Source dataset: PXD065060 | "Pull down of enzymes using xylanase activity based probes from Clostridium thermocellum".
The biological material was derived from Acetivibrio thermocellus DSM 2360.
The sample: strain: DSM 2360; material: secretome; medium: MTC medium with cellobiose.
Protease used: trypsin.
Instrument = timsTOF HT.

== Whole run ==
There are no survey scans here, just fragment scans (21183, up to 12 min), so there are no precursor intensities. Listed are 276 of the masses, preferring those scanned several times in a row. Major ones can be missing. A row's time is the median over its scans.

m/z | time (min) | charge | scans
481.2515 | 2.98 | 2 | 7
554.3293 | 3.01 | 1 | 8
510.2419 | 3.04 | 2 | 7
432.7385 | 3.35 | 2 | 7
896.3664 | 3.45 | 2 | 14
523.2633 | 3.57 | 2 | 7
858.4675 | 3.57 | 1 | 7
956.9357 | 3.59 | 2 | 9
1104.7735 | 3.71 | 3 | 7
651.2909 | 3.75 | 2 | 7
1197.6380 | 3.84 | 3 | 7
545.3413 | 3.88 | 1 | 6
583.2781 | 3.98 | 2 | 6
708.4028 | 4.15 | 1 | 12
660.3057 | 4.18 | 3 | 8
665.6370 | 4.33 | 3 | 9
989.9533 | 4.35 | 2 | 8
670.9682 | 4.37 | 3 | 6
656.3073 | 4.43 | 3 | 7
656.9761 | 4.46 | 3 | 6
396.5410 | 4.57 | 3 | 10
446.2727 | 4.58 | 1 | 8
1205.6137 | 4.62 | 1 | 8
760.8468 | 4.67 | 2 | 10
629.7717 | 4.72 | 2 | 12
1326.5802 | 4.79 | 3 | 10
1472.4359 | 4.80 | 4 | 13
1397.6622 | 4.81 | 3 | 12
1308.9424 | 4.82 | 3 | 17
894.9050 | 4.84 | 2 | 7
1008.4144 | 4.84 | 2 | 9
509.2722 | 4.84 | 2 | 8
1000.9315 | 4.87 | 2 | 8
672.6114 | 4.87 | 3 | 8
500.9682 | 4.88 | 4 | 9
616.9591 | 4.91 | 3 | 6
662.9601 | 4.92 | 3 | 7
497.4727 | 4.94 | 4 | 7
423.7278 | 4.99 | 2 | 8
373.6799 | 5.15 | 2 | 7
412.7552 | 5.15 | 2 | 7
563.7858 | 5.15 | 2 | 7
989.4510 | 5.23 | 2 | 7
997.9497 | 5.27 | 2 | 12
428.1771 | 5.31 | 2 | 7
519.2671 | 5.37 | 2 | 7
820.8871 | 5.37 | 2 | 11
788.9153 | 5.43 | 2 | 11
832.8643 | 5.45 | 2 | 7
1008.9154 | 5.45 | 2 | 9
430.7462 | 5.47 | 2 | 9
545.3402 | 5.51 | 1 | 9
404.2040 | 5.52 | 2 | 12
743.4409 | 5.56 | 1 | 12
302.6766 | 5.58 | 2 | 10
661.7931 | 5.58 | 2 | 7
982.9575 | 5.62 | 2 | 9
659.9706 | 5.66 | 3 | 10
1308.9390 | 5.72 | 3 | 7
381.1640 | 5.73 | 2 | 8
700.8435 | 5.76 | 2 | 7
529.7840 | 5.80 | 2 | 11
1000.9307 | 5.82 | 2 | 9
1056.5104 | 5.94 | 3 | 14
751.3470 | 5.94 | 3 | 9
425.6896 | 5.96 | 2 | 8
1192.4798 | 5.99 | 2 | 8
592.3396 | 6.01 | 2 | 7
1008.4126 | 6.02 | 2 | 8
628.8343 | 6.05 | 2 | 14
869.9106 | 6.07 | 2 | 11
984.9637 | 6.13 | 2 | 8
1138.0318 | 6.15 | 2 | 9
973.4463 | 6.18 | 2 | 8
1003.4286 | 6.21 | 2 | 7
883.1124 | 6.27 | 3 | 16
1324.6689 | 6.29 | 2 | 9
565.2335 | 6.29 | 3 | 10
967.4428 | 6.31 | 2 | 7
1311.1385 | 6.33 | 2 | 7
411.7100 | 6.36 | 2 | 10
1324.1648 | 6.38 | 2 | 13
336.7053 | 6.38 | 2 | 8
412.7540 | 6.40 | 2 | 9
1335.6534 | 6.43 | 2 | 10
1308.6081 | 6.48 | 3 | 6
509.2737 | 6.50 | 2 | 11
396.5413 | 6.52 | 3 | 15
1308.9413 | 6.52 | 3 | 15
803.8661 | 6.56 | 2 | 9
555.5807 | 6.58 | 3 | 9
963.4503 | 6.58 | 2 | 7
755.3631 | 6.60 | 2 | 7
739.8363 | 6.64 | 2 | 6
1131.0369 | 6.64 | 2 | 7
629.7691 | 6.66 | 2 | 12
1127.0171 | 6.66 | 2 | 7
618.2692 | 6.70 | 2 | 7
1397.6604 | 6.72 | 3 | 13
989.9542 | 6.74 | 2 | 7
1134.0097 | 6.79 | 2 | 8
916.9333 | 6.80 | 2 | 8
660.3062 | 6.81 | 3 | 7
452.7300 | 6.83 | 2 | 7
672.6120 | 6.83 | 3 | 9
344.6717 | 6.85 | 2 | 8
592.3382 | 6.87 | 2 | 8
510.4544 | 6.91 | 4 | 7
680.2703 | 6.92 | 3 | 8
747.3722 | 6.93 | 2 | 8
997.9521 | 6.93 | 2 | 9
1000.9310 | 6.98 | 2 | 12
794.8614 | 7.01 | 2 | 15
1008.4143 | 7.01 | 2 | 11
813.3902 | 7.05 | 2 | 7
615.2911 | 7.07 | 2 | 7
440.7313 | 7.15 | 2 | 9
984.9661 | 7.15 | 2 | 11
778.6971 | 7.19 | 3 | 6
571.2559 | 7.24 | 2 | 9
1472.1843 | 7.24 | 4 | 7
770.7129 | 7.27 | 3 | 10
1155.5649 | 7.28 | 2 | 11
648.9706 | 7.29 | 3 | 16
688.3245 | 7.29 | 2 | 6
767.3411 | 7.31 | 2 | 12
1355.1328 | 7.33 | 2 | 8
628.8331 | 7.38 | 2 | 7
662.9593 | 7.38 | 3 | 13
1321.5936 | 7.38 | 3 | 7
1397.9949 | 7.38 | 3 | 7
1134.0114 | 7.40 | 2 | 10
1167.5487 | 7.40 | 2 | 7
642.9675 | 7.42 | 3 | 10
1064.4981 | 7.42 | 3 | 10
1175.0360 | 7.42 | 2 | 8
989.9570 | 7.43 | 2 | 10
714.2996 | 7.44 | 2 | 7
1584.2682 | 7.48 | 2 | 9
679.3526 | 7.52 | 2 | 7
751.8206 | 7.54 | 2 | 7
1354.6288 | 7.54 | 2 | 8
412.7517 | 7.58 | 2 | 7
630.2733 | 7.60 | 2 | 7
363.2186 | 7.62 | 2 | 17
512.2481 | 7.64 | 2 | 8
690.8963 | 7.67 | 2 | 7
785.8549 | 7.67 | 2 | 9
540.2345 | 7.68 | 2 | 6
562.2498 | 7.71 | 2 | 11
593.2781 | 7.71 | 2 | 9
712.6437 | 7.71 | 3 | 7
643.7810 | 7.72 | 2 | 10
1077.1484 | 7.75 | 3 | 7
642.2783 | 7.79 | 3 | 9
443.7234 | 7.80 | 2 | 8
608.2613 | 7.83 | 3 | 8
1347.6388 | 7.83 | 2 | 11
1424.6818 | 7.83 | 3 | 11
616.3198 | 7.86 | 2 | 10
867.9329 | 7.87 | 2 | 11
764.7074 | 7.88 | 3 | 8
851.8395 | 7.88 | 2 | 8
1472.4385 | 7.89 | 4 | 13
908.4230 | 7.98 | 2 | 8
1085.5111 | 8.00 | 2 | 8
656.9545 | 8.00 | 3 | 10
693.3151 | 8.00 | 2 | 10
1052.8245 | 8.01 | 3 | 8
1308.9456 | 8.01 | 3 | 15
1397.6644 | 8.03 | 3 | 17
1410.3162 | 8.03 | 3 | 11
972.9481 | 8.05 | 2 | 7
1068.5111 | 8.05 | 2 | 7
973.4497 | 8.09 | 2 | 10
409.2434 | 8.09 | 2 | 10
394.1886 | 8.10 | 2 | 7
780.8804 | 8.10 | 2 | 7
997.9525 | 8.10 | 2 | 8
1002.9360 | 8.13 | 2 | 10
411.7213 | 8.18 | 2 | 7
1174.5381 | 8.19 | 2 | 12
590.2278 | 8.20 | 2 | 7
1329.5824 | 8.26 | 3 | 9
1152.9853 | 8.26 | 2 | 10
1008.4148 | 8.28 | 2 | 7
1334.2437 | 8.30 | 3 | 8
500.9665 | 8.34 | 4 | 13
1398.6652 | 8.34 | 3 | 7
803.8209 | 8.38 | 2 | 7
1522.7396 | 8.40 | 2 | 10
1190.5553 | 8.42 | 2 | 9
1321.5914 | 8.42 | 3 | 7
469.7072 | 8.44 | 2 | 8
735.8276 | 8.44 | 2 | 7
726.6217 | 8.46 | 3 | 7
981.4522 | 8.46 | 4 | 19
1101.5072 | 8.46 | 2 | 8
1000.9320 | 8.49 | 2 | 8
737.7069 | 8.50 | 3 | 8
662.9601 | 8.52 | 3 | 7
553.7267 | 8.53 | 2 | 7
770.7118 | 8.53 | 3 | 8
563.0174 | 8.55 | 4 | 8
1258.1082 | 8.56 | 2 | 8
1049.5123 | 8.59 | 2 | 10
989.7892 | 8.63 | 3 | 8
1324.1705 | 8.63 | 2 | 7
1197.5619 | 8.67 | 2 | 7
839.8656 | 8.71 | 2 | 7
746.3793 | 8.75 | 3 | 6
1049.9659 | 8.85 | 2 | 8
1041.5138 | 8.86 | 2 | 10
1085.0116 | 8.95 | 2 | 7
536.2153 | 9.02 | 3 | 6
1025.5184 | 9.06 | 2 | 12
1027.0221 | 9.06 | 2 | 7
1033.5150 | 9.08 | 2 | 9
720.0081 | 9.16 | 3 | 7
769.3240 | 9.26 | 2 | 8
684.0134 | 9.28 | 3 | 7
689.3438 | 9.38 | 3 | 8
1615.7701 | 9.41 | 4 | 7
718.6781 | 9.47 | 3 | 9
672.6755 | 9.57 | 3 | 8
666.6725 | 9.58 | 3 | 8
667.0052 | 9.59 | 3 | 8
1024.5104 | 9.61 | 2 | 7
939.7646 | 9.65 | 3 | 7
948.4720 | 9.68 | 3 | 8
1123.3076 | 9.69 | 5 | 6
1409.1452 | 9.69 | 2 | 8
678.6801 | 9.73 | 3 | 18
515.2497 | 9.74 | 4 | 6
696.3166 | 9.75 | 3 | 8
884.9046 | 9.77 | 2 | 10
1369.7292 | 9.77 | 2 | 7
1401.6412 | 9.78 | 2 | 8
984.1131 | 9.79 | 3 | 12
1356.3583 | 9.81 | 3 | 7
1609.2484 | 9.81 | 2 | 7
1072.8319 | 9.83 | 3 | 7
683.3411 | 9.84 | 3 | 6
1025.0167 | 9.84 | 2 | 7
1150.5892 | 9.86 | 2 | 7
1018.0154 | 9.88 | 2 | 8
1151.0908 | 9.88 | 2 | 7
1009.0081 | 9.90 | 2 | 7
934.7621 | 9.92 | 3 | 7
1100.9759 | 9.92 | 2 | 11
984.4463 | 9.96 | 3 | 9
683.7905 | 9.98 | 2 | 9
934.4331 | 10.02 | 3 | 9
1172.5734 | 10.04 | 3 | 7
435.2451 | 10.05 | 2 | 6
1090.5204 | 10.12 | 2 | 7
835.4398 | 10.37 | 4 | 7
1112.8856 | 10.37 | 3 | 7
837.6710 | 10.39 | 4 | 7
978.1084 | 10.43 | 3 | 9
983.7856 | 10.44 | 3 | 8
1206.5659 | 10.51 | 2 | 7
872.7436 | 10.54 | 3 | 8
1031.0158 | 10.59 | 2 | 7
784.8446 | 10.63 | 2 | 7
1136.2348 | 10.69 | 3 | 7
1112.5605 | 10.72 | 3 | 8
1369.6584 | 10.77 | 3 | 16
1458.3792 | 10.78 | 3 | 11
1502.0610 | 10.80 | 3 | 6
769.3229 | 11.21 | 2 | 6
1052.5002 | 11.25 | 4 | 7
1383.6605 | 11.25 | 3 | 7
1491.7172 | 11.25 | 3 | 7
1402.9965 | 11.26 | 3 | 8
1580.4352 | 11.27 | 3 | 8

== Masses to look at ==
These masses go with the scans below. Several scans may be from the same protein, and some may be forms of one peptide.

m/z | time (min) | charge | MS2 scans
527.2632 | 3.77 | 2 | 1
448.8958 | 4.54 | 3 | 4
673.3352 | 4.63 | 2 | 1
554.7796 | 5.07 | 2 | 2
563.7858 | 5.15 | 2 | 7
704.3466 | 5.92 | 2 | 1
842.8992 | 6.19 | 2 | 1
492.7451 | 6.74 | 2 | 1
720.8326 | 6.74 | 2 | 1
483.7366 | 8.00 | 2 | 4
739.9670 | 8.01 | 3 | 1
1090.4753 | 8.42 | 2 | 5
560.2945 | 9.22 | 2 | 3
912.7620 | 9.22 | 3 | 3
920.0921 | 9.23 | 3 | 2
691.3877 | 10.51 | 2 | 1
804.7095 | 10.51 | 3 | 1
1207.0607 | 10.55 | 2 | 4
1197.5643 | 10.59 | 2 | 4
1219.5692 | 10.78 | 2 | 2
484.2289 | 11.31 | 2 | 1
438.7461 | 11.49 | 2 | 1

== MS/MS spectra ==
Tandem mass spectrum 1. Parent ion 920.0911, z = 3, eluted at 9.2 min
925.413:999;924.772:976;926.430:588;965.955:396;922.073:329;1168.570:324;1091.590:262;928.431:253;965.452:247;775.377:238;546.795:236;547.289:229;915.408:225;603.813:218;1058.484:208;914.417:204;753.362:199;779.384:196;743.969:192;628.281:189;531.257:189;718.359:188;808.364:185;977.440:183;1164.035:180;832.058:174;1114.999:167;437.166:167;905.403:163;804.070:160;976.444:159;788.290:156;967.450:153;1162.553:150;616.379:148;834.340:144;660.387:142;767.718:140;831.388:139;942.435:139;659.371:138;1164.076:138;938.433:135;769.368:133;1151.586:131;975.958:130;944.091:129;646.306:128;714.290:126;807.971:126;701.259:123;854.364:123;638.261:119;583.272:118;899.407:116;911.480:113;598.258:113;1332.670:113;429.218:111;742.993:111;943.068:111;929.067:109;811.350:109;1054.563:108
Assignments:
m/z 616.38: y5
m/z 1091.59: y9
m/z 975.96: y16++
m/z 1164.04: y19++
m/z 531.26: b5
m/z 808.36: b7
m/z 905.40: b8
m/z 967.45: y16-NH3++
m/z 628.28: b6-NH3
m/z 914.42: p-NH3+++
Proposed peptide: IGTC[+57.0215]VNYPFYNNSDPTYNSILQR plus a sodium ion in place of a proton (+21.982 Da), site not determined
Conf.: uncertain
Lower-ranked matches: none found

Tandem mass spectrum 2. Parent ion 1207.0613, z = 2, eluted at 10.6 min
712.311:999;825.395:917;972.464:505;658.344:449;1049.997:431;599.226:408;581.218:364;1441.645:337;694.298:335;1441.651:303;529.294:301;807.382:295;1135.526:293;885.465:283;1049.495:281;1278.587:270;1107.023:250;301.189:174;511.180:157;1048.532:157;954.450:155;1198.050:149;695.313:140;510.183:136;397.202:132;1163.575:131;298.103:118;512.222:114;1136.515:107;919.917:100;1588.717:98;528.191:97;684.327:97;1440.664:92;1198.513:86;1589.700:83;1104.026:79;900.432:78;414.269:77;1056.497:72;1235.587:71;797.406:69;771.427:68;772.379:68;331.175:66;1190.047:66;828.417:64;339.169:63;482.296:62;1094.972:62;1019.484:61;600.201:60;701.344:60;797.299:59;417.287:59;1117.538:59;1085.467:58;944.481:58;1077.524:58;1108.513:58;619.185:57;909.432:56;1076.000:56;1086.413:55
Assignments:
m/z 301.19: y3
m/z 414.27: y4
m/z 529.29: y5
m/z 658.34: y6
m/z 771.43: y7
m/z 885.47: y8
m/z 1048.53: y9
m/z 1163.58: y10
m/z 1278.59: y11
m/z 1441.65: y12
m/z 1588.72: y13
m/z 1049.50: y18++
m/z 1107.02: y19++
m/z 528.19: b5
m/z 599.23: b6
m/z 712.31: b7
m/z 825.40: b8
m/z 972.46: b9
m/z 1135.53: b10
m/z 298.10: b3-H2O
m/z 510.18: b5-H2O
m/z 581.22: b6-H2O
m/z 694.30: b7-H2O
m/z 807.38: b8-H2O
m/z 954.45: b9-H2O
m/z 1117.54: b10-H2O
m/z 797.41: a8
m/z 1198.05: p-H2O++
m/z 1050.00: y18++ 13C
Proposed peptide: EADPDALLFYN[+0.9840]DYNIEDLGPK
Conf.: secure
Lower-ranked matches: none found

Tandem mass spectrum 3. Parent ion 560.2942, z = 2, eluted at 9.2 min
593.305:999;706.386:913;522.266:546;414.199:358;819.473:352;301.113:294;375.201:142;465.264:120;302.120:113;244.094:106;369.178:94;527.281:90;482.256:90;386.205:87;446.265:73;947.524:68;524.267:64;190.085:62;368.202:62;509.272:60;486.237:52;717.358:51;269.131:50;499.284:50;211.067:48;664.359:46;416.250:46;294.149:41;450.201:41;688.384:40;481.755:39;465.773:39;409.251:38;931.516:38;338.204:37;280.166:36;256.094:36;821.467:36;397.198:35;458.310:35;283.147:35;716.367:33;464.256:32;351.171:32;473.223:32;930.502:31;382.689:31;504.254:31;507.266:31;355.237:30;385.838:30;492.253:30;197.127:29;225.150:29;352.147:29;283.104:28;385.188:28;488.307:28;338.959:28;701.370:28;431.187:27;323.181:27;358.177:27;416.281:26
Assignments:
m/z 375.20: y3
m/z 522.27: y4
m/z 593.31: y5
m/z 706.39: y6
m/z 819.47: y7
m/z 947.52: y8
m/z 301.11: b3
m/z 414.20: b4
m/z 527.28: b5
m/z 358.18: y3-NH3
m/z 504.25: y4-H2O
m/z 688.38: y6-H2O
m/z 930.50: y8-NH3
m/z 465.26: y8-H2O++
m/z 283.10: b3-H2O
m/z 509.27: b5-H2O
m/z 386.21: a4
m/z 499.28: a5
m/z 244.09: DQ internal
Proposed peptide: GDQLLAFAER
Conf.: secure
Lower-ranked matches: none found

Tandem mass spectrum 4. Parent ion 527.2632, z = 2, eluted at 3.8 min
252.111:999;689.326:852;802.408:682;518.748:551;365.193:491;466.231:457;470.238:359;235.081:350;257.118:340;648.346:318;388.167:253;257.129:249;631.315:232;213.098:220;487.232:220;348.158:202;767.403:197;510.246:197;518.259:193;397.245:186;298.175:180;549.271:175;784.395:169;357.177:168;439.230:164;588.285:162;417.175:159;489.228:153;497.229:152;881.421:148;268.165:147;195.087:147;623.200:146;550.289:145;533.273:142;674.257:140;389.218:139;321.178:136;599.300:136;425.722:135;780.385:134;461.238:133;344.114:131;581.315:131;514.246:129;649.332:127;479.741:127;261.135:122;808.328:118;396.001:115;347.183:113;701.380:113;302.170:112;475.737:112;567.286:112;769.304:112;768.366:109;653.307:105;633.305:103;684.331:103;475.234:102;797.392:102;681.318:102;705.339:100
Assignments:
m/z 257.13: y2
m/z 388.17: y3
m/z 487.23: y4
m/z 588.29: y5
m/z 689.33: y6
m/z 802.41: y7
m/z 470.24: y8++
m/z 252.11: b2
m/z 365.19: b3
m/z 567.29: b5
m/z 797.39: b7
m/z 784.40: y7-H2O
m/z 461.24: y8-H2O++
m/z 235.08: b2-NH3
m/z 347.18: b3-H2O
m/z 549.27: b5-H2O
m/z 648.35: b6-H2O
m/z 649.33: b6-NH3
m/z 780.39: b7-NH3
m/z 881.42: b8-NH3
m/z 518.26: p-H2O++
m/z 518.75: p-NH3++
m/z 302.17: TTV internal
Proposed peptide: NHITTVMTH
Conf.: secure
Lower-ranked matches: none found

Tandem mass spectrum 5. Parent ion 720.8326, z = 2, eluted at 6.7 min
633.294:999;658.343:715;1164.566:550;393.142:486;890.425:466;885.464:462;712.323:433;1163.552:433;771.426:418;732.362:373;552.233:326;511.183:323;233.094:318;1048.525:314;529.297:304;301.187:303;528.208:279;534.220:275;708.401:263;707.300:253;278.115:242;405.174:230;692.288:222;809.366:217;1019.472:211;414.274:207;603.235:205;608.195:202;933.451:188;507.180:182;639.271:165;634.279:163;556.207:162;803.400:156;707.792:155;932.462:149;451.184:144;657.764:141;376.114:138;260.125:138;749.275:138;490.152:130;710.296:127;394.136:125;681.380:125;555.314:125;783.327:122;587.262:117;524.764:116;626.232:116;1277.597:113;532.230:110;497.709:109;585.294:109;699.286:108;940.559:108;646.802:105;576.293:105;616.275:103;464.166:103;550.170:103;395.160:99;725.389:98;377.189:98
Against scan 2, this peptide measures about 972.46 Da lighter. Recurring here: that scan's y3, y4, y5, y6, y7, y8, y9 and y10.
Assignments:
m/z 301.19: y3
m/z 414.27: y4
m/z 529.30: y5
m/z 658.34: y6
m/z 771.43: y7
m/z 885.46: y8
m/z 1048.53: y9
m/z 524.76: y9++
m/z 1163.55: y10
m/z 1277.60: y11
m/z 278.12: b2
m/z 393.14: b3
m/z 556.21: b4
m/z 783.33: b6
m/z 376.11: b3-NH3
m/z 528.21: a4
m/z 712.32: p-NH3++
m/z 507.18: NDYN internal
Proposed peptide: YNDYNIEDLGPK
Conf.: secure
Lower-ranked matches: none found

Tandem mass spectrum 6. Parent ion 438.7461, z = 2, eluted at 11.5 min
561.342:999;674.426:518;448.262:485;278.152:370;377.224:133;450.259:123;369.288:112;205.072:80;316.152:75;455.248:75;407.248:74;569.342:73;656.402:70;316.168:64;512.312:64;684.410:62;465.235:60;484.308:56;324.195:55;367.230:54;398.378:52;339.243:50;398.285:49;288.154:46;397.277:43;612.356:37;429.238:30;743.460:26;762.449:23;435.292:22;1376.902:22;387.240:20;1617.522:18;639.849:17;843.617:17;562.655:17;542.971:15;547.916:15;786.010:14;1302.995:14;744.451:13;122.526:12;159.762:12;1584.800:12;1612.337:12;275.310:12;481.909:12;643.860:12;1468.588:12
Assignments:
m/z 278.15: y2
m/z 377.22: y3
m/z 448.26: y4
m/z 561.34: y5
m/z 674.43: y6
m/z 316.15: b3
m/z 429.24: b4
m/z 743.46: y7-H2O
m/z 288.15: a3
Proposed peptide: DSLLAVMK
Conf.: secure
Lower-ranked matches: none found

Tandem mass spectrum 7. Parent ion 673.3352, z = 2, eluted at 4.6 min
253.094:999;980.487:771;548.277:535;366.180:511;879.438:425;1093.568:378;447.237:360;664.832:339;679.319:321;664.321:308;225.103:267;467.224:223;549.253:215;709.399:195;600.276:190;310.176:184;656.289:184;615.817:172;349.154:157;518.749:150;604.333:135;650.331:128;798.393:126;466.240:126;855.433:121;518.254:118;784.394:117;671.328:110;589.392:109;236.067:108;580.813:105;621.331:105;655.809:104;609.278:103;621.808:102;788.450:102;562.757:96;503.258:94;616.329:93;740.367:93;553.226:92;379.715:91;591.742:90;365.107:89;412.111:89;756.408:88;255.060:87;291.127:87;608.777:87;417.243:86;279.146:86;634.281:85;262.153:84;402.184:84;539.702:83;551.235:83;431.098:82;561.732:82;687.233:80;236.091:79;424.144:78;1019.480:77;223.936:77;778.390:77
Assignments:
m/z 310.18: y2
m/z 447.24: y3
m/z 548.28: y4
m/z 679.32: y5
m/z 778.39: y6
m/z 879.44: y7
m/z 980.49: y8
m/z 1093.57: y9
m/z 615.82: y10++
m/z 253.09: b2
m/z 366.18: b3
m/z 467.22: b4
m/z 798.39: b7
m/z 518.75: b9++
m/z 600.28: b10++
m/z 236.07: b2-NH3
m/z 349.15: b3-NH3
m/z 551.24: b5-NH3
m/z 1019.48: b9-NH3
m/z 664.32: p-H2O++
m/z 664.83: p-NH3++
Proposed peptide: N[+0.9840]HITTVMTHYK
Conf.: secure
Lower-ranked matches: none found

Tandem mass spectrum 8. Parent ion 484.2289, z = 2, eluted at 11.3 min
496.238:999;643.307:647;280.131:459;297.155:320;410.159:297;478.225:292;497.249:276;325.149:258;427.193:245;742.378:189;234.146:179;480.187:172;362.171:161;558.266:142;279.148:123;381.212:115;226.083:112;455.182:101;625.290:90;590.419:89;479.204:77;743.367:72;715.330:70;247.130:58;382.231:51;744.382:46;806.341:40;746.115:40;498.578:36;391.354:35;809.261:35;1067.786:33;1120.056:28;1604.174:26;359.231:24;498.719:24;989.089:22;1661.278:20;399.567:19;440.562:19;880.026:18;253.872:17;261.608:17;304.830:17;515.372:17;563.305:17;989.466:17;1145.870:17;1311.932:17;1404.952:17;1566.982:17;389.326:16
Assignments:
m/z 234.15: y2
m/z 381.21: y3
m/z 496.24: y4
m/z 643.31: y5
m/z 742.38: y6
m/z 226.08: b2
m/z 325.15: b3
m/z 478.23: y4-H2O
m/z 625.29: y5-H2O
m/z 297.16: a3
m/z 362.17: VFD internal
Proposed peptide: [-17.0265]-QNVFDFSK
Conf.: secure
Lower-ranked matches: none found

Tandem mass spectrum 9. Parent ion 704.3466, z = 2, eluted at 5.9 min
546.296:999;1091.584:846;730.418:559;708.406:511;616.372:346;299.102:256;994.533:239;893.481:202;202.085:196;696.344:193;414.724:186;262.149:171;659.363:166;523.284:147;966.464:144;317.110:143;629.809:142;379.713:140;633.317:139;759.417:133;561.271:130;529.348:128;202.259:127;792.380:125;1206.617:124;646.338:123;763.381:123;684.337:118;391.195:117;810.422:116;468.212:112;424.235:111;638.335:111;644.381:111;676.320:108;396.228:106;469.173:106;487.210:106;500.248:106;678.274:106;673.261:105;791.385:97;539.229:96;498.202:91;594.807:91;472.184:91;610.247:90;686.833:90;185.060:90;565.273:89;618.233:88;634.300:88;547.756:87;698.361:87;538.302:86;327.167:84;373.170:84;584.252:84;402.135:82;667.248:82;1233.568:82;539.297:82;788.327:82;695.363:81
Assignments:
m/z 529.35: y4
m/z 616.37: y5
m/z 730.42: y6
m/z 893.48: y7
m/z 994.53: y8
m/z 1091.58: y9
m/z 546.30: y9++
m/z 1206.62: y10
m/z 202.09: b2
m/z 317.11: b3
m/z 678.27: b6
m/z 1233.57: b11
m/z 594.81: y10-H2O++
m/z 299.10: b3-H2O
Proposed peptide: NSDPTYNSILQR
Conf.: secure
Lower-ranked matches: none found

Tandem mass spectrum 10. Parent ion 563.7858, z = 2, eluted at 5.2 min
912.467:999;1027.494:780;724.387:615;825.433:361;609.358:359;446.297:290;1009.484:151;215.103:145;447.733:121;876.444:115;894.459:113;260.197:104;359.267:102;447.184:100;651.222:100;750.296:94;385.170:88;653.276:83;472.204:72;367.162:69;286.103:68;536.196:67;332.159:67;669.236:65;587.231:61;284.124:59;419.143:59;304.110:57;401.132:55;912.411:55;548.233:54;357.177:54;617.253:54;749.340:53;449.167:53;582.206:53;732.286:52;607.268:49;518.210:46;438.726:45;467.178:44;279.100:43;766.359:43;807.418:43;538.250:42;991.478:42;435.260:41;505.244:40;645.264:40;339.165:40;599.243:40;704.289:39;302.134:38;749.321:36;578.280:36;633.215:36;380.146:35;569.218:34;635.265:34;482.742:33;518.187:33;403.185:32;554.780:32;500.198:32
Assignments:
m/z 260.20: y2
m/z 359.27: y3
m/z 446.30: y4
m/z 609.36: y5
m/z 724.39: y6
m/z 825.43: y7
m/z 912.47: y8
m/z 1027.49: y9
m/z 215.10: b2
m/z 302.13: b3
m/z 403.19: b4
m/z 518.21: b5
m/z 807.42: y7-H2O
m/z 894.46: y8-H2O
m/z 447.73: y8-H2O++
m/z 1009.48: y9-H2O
m/z 505.24: y9-H2O++
m/z 284.12: b3-H2O
m/z 385.17: b4-H2O
m/z 500.20: b5-H2O
m/z 750.30: b7-H2O
m/z 554.78: p-H2O++
m/z 380.15: TDY internal
m/z 419.14: DSTD internal
m/z 467.18: STDY internal
Proposed peptide: VDSTDYSVLK
Conf.: secure
Lower-ranked matches: none found

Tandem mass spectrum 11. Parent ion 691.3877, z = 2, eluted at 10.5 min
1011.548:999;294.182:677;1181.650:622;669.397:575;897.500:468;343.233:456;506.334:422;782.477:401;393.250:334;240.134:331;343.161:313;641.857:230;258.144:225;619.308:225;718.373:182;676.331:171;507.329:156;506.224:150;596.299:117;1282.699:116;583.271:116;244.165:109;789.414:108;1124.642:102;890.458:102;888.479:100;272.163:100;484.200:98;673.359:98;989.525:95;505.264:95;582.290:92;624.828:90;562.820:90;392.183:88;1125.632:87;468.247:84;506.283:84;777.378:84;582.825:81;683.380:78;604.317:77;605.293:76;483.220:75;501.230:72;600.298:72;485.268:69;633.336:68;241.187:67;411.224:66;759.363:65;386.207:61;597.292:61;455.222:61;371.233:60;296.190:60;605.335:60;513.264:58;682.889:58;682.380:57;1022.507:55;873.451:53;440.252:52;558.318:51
Assignments:
m/z 294.18: y2
m/z 393.25: y3
m/z 506.33: y4
m/z 669.40: y5
m/z 782.48: y6
m/z 897.50: y7
m/z 1011.55: y8
m/z 506.28: y8++
m/z 1124.64: y9
m/z 562.82: y9++
m/z 1181.65: y10
m/z 1282.70: y11
m/z 641.86: y11++
m/z 258.14: b3
m/z 371.23: b4
m/z 485.27: b5
m/z 600.30: b6
m/z 989.53: b9
m/z 440.25: y7-H2O++
m/z 582.83: y10-NH3++
m/z 633.34: y11-NH3++
m/z 240.13: b3-H2O
m/z 468.25: b5-NH3
m/z 582.29: b6-H2O
m/z 583.27: b6-NH3
m/z 343.23: a4
m/z 682.38: p-H2O++
m/z 682.89: p-NH3++
m/z 343.16: IND internal
m/z 392.18: DLY internal
m/z 505.26: DLYL internal
m/z 506.22: NDLY internal
Proposed peptide: VTGINDLYLVFK
Conf.: secure
Lower-ranked matches: none found

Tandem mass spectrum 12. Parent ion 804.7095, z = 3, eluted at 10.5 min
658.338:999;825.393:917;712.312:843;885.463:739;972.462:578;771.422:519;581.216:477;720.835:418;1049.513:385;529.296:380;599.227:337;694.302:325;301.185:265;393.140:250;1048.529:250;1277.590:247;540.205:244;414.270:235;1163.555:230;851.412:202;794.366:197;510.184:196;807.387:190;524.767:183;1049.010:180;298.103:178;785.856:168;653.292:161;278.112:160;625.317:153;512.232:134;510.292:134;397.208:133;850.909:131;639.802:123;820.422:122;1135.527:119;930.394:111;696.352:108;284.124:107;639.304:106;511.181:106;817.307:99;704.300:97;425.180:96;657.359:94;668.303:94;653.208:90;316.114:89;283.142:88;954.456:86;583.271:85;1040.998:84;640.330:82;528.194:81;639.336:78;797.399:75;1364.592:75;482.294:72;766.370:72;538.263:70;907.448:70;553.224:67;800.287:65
Against scan 2, the neutral mass is about 1.00 Da lighter. Recurring here: scan 2's y3, y4, y5, y6, y7, y8, y9 and y10. Shifted by that mass, divided by the ion's charge: that scan's y11 to 1277.59, y18++ to 1049.01.
Assignments:
m/z 301.19: y3
m/z 414.27: y4
m/z 529.30: y5
m/z 658.34: y6
m/z 771.42: y7
m/z 885.46: y8
m/z 1048.53: y9
m/z 524.77: y9++
m/z 1163.56: y10
m/z 1277.59: y11
m/z 639.30: y11++
m/z 720.84: y12++
m/z 794.37: y13++
m/z 850.91: y14++
m/z 907.45: y15++
m/z 1049.01: y18++
m/z 316.11: b3
m/z 528.19: b5
m/z 599.23: b6
m/z 712.31: b7
m/z 825.39: b8
m/z 972.46: b9
m/z 1135.53: b10
m/z 1364.59: b12
m/z 640.33: y6-H2O
m/z 785.86: y13-NH3++
m/z 298.10: b3-H2O
m/z 510.18: b5-H2O
m/z 581.22: b6-H2O
m/z 694.30: b7-H2O
m/z 807.39: b8-H2O
m/z 954.46: b9-H2O
m/z 797.40: a8
m/z 278.11: YN internal
m/z 284.12: ADP internal
m/z 393.14: YND internal
m/z 397.21: PDAL internal
m/z 425.18: FYN internal
m/z 510.29: PDALL internal
m/z 538.26: LFYN internal
m/z 540.21: FYND internal
m/z 657.36: PDALLF internal
m/z 639.80: y11++ 13C
m/z 851.41: y14++ 13C
m/z 1049.51: y18++ 13C
Proposed peptide: EADPDALLFYNDYNIEDLGPK
Conf.: secure
Lower-ranked matches: none found

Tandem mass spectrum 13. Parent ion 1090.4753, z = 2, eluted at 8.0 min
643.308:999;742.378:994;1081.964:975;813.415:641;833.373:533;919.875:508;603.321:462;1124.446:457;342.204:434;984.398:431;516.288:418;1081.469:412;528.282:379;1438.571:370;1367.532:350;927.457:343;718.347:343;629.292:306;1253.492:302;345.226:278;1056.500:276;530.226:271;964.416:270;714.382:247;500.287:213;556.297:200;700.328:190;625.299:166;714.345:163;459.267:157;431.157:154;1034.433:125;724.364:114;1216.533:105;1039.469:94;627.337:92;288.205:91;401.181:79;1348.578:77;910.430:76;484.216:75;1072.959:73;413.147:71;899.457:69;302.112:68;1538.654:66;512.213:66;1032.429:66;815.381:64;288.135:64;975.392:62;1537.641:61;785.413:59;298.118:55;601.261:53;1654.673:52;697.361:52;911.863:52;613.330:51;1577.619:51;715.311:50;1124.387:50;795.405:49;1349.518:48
Assignments:
m/z 288.21: y2
m/z 345.23: y3
m/z 459.27: y4
m/z 516.29: y5
m/z 603.32: y6
m/z 718.35: y7
m/z 833.37: y8
m/z 964.42: y9
m/z 1124.45: y10
m/z 1253.49: y11
m/z 1367.53: y12
m/z 1438.57: y13
m/z 1537.64: y14
m/z 919.88: y16++
m/z 984.40: y17++
m/z 342.20: b3
m/z 528.28: b4
m/z 643.31: b5
m/z 742.38: b6
m/z 813.42: b7
m/z 927.46: b8
m/z 1056.50: b9
m/z 1216.53: b10
m/z 1577.62: b13
m/z 1349.52: y12-H2O
m/z 975.39: y17-H2O++
m/z 625.30: b5-H2O
m/z 724.36: b6-H2O
m/z 795.41: b7-H2O
m/z 910.43: b8-NH3
m/z 1039.47: b9-NH3
m/z 500.29: a4
m/z 714.38: a6
m/z 899.46: a8
m/z 1081.47: p-H2O++
m/z 1081.96: p-NH3++
m/z 302.11: WD internal
m/z 401.18: WDV internal
m/z 413.15: EWD-H2O internal
m/z 431.16: EWD internal
m/z 530.23: VEWD internal
m/z 1538.65: y14 13C
Proposed peptide: IVEWDVANEC[+57.0215]MDDSGNGLR
Conf.: secure
Lower-ranked matches: none found

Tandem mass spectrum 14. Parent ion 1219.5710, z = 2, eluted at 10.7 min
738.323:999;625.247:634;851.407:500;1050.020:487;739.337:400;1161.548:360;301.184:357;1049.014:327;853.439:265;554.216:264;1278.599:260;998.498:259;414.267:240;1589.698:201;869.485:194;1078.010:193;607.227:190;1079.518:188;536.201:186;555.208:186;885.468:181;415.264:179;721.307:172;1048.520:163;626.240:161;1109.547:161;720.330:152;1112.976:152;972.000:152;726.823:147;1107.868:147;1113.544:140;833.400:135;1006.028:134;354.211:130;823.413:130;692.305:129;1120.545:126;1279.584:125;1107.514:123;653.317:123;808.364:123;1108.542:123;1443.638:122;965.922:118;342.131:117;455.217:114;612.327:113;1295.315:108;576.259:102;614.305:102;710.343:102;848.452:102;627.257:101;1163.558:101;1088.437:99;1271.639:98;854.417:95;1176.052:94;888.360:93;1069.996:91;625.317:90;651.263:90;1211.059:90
Against scan 12, the neutral mass is about 26.02 Da heavier. Recurring here: that scan's y3, y4, y8, y9, y10 and y18++. Shifted by that mass: scan 12's b3 to 342.13, b5 to 554.22, b6 to 625.25, b7 to 738.32, b8 to 851.41.
Assignments:
m/z 301.18: y3
m/z 414.27: y4
m/z 885.47: y8
m/z 1048.52: y9
m/z 1163.56: y10
m/z 1049.01: y18++
m/z 342.13: b3
m/z 554.22: b5
m/z 625.25: b6
m/z 738.32: b7
m/z 851.41: b8
m/z 998.50: b9
m/z 1161.55: b10
m/z 536.20: b5-H2O
m/z 607.23: b6-H2O
m/z 720.33: b7-H2O
m/z 833.40: b8-H2O
m/z 1211.06: p-NH3++
Proposed peptide: [+26.0157]-EADPDALLFYNDYNIEDLGPK
Conf.: probable
Lower-ranked matches: none found

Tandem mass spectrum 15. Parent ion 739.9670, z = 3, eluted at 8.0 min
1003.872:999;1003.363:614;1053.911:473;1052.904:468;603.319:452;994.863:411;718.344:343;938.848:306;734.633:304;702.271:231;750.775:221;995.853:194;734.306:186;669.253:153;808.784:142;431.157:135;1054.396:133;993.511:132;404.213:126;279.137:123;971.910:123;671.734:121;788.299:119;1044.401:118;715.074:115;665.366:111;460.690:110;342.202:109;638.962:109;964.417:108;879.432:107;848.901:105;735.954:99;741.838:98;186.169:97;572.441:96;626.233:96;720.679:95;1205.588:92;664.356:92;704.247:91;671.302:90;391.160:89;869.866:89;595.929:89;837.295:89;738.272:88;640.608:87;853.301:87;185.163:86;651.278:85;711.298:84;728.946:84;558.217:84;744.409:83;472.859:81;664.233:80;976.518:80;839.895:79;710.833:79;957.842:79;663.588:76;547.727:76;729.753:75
Assignments:
m/z 603.32: y6
m/z 718.34: y7
m/z 964.42: y9
m/z 788.30: y14++
m/z 938.85: y16++
m/z 626.23: y16+++
m/z 1003.36: y17++
m/z 669.25: y17+++
m/z 1052.90: y18++
m/z 702.27: y18+++
m/z 342.20: b3
m/z 729.75: y13-H2O++
m/z 837.30: y15-NH3++
m/z 994.86: y17-NH3++
m/z 1044.40: y18-NH3++
m/z 185.16: a2
m/z 431.16: EWD internal
m/z 1003.87: y17++ 13C
Proposed peptide: IVEWDVANEC[+57.0215]MDDSGNGLR with a calcium ion in place of two protons (+37.947 Da); the site is not settled
Conf.: uncertain
Lower-ranked matches: none found

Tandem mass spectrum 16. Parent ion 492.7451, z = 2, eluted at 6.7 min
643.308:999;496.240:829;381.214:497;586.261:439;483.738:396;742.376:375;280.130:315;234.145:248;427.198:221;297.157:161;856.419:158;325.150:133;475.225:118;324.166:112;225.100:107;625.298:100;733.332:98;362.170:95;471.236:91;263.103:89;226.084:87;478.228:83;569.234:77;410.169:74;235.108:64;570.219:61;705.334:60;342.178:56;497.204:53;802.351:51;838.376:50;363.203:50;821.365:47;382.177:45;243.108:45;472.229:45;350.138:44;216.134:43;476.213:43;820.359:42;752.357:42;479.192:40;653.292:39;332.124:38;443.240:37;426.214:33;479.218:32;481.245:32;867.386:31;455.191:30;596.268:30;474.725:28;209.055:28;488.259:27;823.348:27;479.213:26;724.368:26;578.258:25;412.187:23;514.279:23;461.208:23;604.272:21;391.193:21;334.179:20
Relative to scan 8, the neutral mass is about 17.03 Da heavier. The peaks in common include that scan's y2, y3, y4, y5 and y6. Moved by the same mass: scan 8's b2 to 243.11, b3 to 342.18.
Assignments:
m/z 234.15: y2
m/z 381.21: y3
m/z 496.24: y4
m/z 643.31: y5
m/z 742.38: y6
m/z 856.42: y7
m/z 243.11: b2
m/z 342.18: b3
m/z 604.27: b5
m/z 838.38: b7
m/z 216.13: y2-H2O
m/z 363.20: y3-H2O
m/z 478.23: y4-H2O
m/z 479.21: y4-NH3
m/z 625.30: y5-H2O
m/z 724.37: y6-H2O
m/z 225.10: b2-H2O
m/z 226.08: b2-NH3
m/z 324.17: b3-H2O
m/z 325.15: b3-NH3
m/z 471.24: b4-H2O
m/z 586.26: b5-H2O
m/z 733.33: b6-H2O
m/z 820.36: b7-H2O
m/z 483.74: p-H2O++
m/z 235.11: FS internal
m/z 263.10: FD internal
m/z 362.17: VFD internal
m/z 410.17: FDF internal
m/z 476.21: NVFD internal
m/z 497.20: FDFS internal
Proposed peptide: QNVFDFSK
Conf.: secure
Lower-ranked matches: none found

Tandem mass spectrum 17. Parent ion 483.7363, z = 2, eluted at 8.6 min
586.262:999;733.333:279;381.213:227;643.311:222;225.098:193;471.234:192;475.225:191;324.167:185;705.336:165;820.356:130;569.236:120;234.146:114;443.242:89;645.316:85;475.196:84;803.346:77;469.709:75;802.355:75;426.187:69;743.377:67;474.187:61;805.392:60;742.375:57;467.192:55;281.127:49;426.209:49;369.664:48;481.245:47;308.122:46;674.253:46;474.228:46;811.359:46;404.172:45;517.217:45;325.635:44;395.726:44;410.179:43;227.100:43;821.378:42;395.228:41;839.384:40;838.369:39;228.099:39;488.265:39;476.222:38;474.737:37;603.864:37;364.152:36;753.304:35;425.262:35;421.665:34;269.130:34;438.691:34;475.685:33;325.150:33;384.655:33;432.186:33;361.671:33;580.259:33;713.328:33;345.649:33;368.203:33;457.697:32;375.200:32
Assignments: none
Proposed peptide: not identified

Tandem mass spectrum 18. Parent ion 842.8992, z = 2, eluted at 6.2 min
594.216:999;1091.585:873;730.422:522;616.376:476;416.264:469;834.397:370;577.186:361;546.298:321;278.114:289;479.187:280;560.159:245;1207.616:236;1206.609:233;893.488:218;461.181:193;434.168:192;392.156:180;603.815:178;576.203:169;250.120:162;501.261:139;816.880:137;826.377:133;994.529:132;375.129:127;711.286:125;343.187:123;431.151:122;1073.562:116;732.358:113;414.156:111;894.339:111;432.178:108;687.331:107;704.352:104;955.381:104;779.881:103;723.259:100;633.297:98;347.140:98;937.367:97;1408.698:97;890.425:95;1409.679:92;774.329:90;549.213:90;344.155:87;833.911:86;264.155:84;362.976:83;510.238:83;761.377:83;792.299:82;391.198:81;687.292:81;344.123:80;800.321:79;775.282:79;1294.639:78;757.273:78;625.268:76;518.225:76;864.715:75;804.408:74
Against scan 9, the neutral mass is about 277.11 Da heavier. Shared peaks include scan 9's y5, y6, y7, y8, y9, y9++ and y10. Moved by the same mass: scan 9's b2 to 479.19 (b4 here), b3 to 594.22 (b5 here), b6 to 955.38 (b8 here).
Assignments:
m/z 416.26: y3
m/z 616.38: y5
m/z 730.42: y6
m/z 893.49: y7
m/z 994.53: y8
m/z 1091.59: y9
m/z 546.30: y9++
m/z 1206.61: y10
m/z 603.82: y10++
m/z 704.35: y12++
m/z 761.38: y13++
m/z 278.11: b2
m/z 392.16: b3
m/z 479.19: b4
m/z 594.22: b5
m/z 955.38: b8
m/z 1073.56: y9-H2O
m/z 375.13: b3-NH3
m/z 461.18: b4-H2O
m/z 576.20: b5-H2O
m/z 577.19: b5-NH3
m/z 775.28: b7-NH3
m/z 937.37: b8-H2O
m/z 250.12: a2
m/z 834.40: p-NH3++
m/z 431.15: NNSD internal
m/z 1207.62: y10 13C
Proposed peptide: YNNSDPTYNSILQR
Conf.: secure
Lower-ranked matches: none found

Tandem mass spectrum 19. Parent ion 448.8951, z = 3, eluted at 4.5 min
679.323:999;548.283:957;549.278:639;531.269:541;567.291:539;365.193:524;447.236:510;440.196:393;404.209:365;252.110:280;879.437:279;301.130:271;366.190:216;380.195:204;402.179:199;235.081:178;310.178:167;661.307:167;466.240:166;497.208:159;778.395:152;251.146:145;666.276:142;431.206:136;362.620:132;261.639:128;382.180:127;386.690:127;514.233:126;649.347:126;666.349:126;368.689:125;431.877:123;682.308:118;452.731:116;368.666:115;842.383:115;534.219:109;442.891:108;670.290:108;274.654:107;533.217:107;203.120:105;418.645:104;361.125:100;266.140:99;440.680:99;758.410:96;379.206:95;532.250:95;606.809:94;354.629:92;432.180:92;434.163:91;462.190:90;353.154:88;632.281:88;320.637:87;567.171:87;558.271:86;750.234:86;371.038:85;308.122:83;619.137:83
Against scan 7, the neutral mass is about 0.99 Da lighter. Shared peaks include that scan's y2, y3, y4, y5, y6 and y7. Shifted by that mass: that scan's b3 to 365.19, b4 to 466.24.
Assignments:
m/z 310.18: y2
m/z 447.24: y3
m/z 548.28: y4
m/z 679.32: y5
m/z 778.40: y6
m/z 879.44: y7
m/z 252.11: b2
m/z 365.19: b3
m/z 466.24: b4
m/z 567.29: b5
m/z 666.35: b6
m/z 661.31: y5-H2O
m/z 606.81: y10-H2O++
m/z 235.08: b2-NH3
m/z 549.28: b5-H2O
m/z 442.89: p-H2O+++
m/z 301.13: HY internal
m/z 402.18: THY internal
m/z 533.22: MTHY internal
Proposed peptide: NHITTVMTHYK
Conf.: secure
Lower-ranked matches: none found

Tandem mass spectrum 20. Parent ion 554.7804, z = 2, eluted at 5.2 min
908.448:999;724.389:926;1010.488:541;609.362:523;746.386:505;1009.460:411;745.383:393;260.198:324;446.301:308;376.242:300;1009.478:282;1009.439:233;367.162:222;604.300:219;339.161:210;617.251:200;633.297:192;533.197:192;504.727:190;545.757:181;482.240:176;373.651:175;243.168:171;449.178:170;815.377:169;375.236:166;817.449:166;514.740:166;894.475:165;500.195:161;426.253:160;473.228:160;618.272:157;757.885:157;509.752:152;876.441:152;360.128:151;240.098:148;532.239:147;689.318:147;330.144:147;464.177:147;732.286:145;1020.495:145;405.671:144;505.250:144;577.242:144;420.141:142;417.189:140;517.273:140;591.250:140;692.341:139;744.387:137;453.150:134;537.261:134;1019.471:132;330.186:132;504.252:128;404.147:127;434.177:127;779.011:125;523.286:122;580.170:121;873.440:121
Assignments:
m/z 260.20: y2
m/z 446.30: y4
m/z 609.36: y5
m/z 724.39: y6
m/z 1009.48: y9
m/z 505.25: y9++
m/z 500.20: b5
m/z 243.17: y2-NH3
m/z 876.44: y8-H2O
m/z 367.16: b4-H2O
m/z 732.29: b7-H2O
Proposed peptide: VDST[-18.0106]DYSVLK
Conf.: uncertain
Lower-ranked matches: VDS[-18.0106]TDYSVLK, uncertain; VD[-18.0106]STDYSVLK, outside chance

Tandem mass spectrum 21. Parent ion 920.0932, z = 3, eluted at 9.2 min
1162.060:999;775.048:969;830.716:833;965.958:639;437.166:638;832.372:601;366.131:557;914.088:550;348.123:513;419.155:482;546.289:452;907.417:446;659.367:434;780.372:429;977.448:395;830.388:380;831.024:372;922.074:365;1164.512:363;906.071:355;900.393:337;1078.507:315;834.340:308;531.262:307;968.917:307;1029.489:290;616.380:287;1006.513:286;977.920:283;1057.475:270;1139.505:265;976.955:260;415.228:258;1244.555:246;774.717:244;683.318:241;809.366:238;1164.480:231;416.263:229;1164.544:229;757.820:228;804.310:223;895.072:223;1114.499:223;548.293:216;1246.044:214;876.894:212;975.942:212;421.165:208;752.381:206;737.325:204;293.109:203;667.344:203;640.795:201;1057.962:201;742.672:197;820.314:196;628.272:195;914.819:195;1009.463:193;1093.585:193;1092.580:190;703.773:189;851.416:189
Assignments:
m/z 416.26: y3
m/z 616.38: y5
m/z 546.29: y9++
m/z 975.94: y16++
m/z 1057.48: y17++
m/z 1114.50: y18++
m/z 531.26: b5
m/z 628.27: b6-NH3
m/z 914.09: p-H2O+++
Proposed peptide: IGTC[+57.0215]VNYPFYNNSDPTYNSILQR + a sodium ion in place of a proton (+21.982 Da) (site open)
Conf.: uncertain
Lower-ranked matches: none found

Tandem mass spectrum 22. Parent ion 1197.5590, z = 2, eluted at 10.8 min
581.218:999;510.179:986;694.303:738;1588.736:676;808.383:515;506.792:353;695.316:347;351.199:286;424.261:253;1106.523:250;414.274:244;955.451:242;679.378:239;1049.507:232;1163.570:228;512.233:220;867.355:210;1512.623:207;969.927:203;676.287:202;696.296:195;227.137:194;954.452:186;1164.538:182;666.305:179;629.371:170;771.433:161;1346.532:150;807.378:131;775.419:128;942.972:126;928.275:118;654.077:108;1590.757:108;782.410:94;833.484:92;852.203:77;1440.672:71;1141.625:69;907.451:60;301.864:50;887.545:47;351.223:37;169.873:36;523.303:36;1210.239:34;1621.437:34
Assignments:
m/z 414.27: y4
m/z 771.43: y7
m/z 1163.57: y10
m/z 1440.67: y12
m/z 907.45: y15++
m/z 942.97: y16++
m/z 1106.52: y19++
m/z 510.18: b5
m/z 581.22: b6
m/z 694.30: b7
m/z 807.38: b8
m/z 954.45: b9
m/z 227.14: y2-NH3
m/z 676.29: b7-H2O
m/z 666.31: a7
Proposed peptide: [-18.0106]-EADPDALLFYNDYNIEDLGPK
Conf.: uncertain
Lower-ranked matches: none found

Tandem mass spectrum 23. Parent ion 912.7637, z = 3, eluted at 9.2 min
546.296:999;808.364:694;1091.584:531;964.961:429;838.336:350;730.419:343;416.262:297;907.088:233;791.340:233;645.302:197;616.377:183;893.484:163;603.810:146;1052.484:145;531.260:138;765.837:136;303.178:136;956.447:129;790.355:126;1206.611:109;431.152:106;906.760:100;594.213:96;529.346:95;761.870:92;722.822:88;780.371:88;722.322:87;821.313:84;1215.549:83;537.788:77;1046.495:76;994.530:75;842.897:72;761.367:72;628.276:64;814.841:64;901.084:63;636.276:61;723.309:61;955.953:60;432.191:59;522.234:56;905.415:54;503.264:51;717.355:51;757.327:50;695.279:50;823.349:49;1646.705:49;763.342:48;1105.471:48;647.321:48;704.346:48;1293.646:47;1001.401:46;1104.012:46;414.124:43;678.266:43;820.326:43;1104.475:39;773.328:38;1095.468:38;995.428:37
Against scan 18, the neutral mass is about 1051.49 Da heavier. Recurring here: scan 18's y7, y8, y9, y9++, y10, y10++, y12++ and y13++.
Assignments:
m/z 303.18: y2
m/z 416.26: y3
m/z 529.35: y4
m/z 616.38: y5
m/z 730.42: y6
m/z 893.48: y7
m/z 994.53: y8
m/z 1091.58: y9
m/z 546.30: y9++
m/z 1206.61: y10
m/z 603.81: y10++
m/z 1293.65: y11
m/z 647.32: y11++
m/z 704.35: y12++
m/z 761.37: y13++
m/z 842.90: y14++
m/z 964.96: y16++
m/z 1046.50: y17++
m/z 432.19: b4
m/z 531.26: b5
m/z 645.30: b6
m/z 808.36: b7
m/z 905.42: b8
m/z 1052.48: b9
m/z 1215.55: b10
m/z 955.95: y16-H2O++
m/z 956.45: y16-NH3++
m/z 628.28: b6-NH3
m/z 790.36: b7-H2O
m/z 791.34: b7-NH3
m/z 503.26: a5
m/z 780.37: a7
m/z 906.76: p-H2O+++
m/z 907.09: p-NH3+++
m/z 431.15: NNSD internal
m/z 522.23: NYPF internal
m/z 636.28: PFYNN internal
m/z 723.31: PFYNNS internal
m/z 761.87: y13++ 13C
Proposed peptide: IGTC[+57.0215]VNYPFYNNSDPTYNSILQR
Conf.: secure
Lower-ranked matches: none found

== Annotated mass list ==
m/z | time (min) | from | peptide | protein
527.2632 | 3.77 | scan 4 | NHITTVMTH | xynZ
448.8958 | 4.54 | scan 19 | NHITTVMTHYK | xynZ
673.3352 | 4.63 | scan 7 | N[+0.9840]HITTVMTHYK | xynZ
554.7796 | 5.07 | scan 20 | VDST[-18.0106]DYSVLK (site uncertain) | xynZ
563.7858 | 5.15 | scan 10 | VDSTDYSVLK | xynZ
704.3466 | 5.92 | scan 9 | NSDPTYNSILQR | xynZ
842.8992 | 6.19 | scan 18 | YNNSDPTYNSILQR | xynZ
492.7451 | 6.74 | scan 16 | QNVFDFSK | xynZ
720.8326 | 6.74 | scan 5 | YNDYNIEDLGPK | xynZ
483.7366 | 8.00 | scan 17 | unknown | -
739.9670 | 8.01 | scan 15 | IVEWDVANEC[+57.0215]MDDSGNGLR + a calcium ion in place of two protons (+37.947 Da) (site open) (only a guess) | xynZ, if the peptide is right
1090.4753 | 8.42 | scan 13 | IVEWDVANEC[+57.0215]MDDSGNGLR | xynZ
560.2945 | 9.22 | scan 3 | GDQLLAFAER | xynZ
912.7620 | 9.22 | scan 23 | IGTC[+57.0215]VNYPFYNNSDPTYNSILQR | xynZ
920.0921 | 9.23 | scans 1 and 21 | IGTC[+57.0215]VNYPFYNNSDPTYNSILQR, carrying a sodium ion in place of a proton (+21.982 Da) at an undetermined site (only a guess) | xynZ, if the peptide is right
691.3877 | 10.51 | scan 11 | VTGINDLYLVFK | xynZ
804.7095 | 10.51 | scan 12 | EADPDALLFYNDYNIEDLGPK | xynZ
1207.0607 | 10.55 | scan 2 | EADPDALLFYN[+0.9840]DYNIEDLGPK | xynZ
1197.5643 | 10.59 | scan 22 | [-18.0106]-EADPDALLFYNDYNIEDLGPK (only a guess) | xynZ, if the peptide is right
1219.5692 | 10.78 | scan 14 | [+26.0157]-EADPDALLFYNDYNIEDLGPK | xynZ
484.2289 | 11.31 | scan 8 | [-17.0265]-QNVFDFSK | xynZ
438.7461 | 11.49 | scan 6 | DSLLAVMK | xynZ

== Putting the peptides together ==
- Scans 2, 3, 4, 5, 6, 7, 8, 9, 10, 11, 12, 13, 14, 16, 18, 19, 20 and 23: 13 peptides of Endo-1,4-beta-xylanase Z (xynZ, P10478). These scans cover residues 398-409, 471-480, 529-551, 571-588, 616-634, 637-655 and 677-697 of its 837 residues. Scans 1, 15, 21 and 22 may belong here too.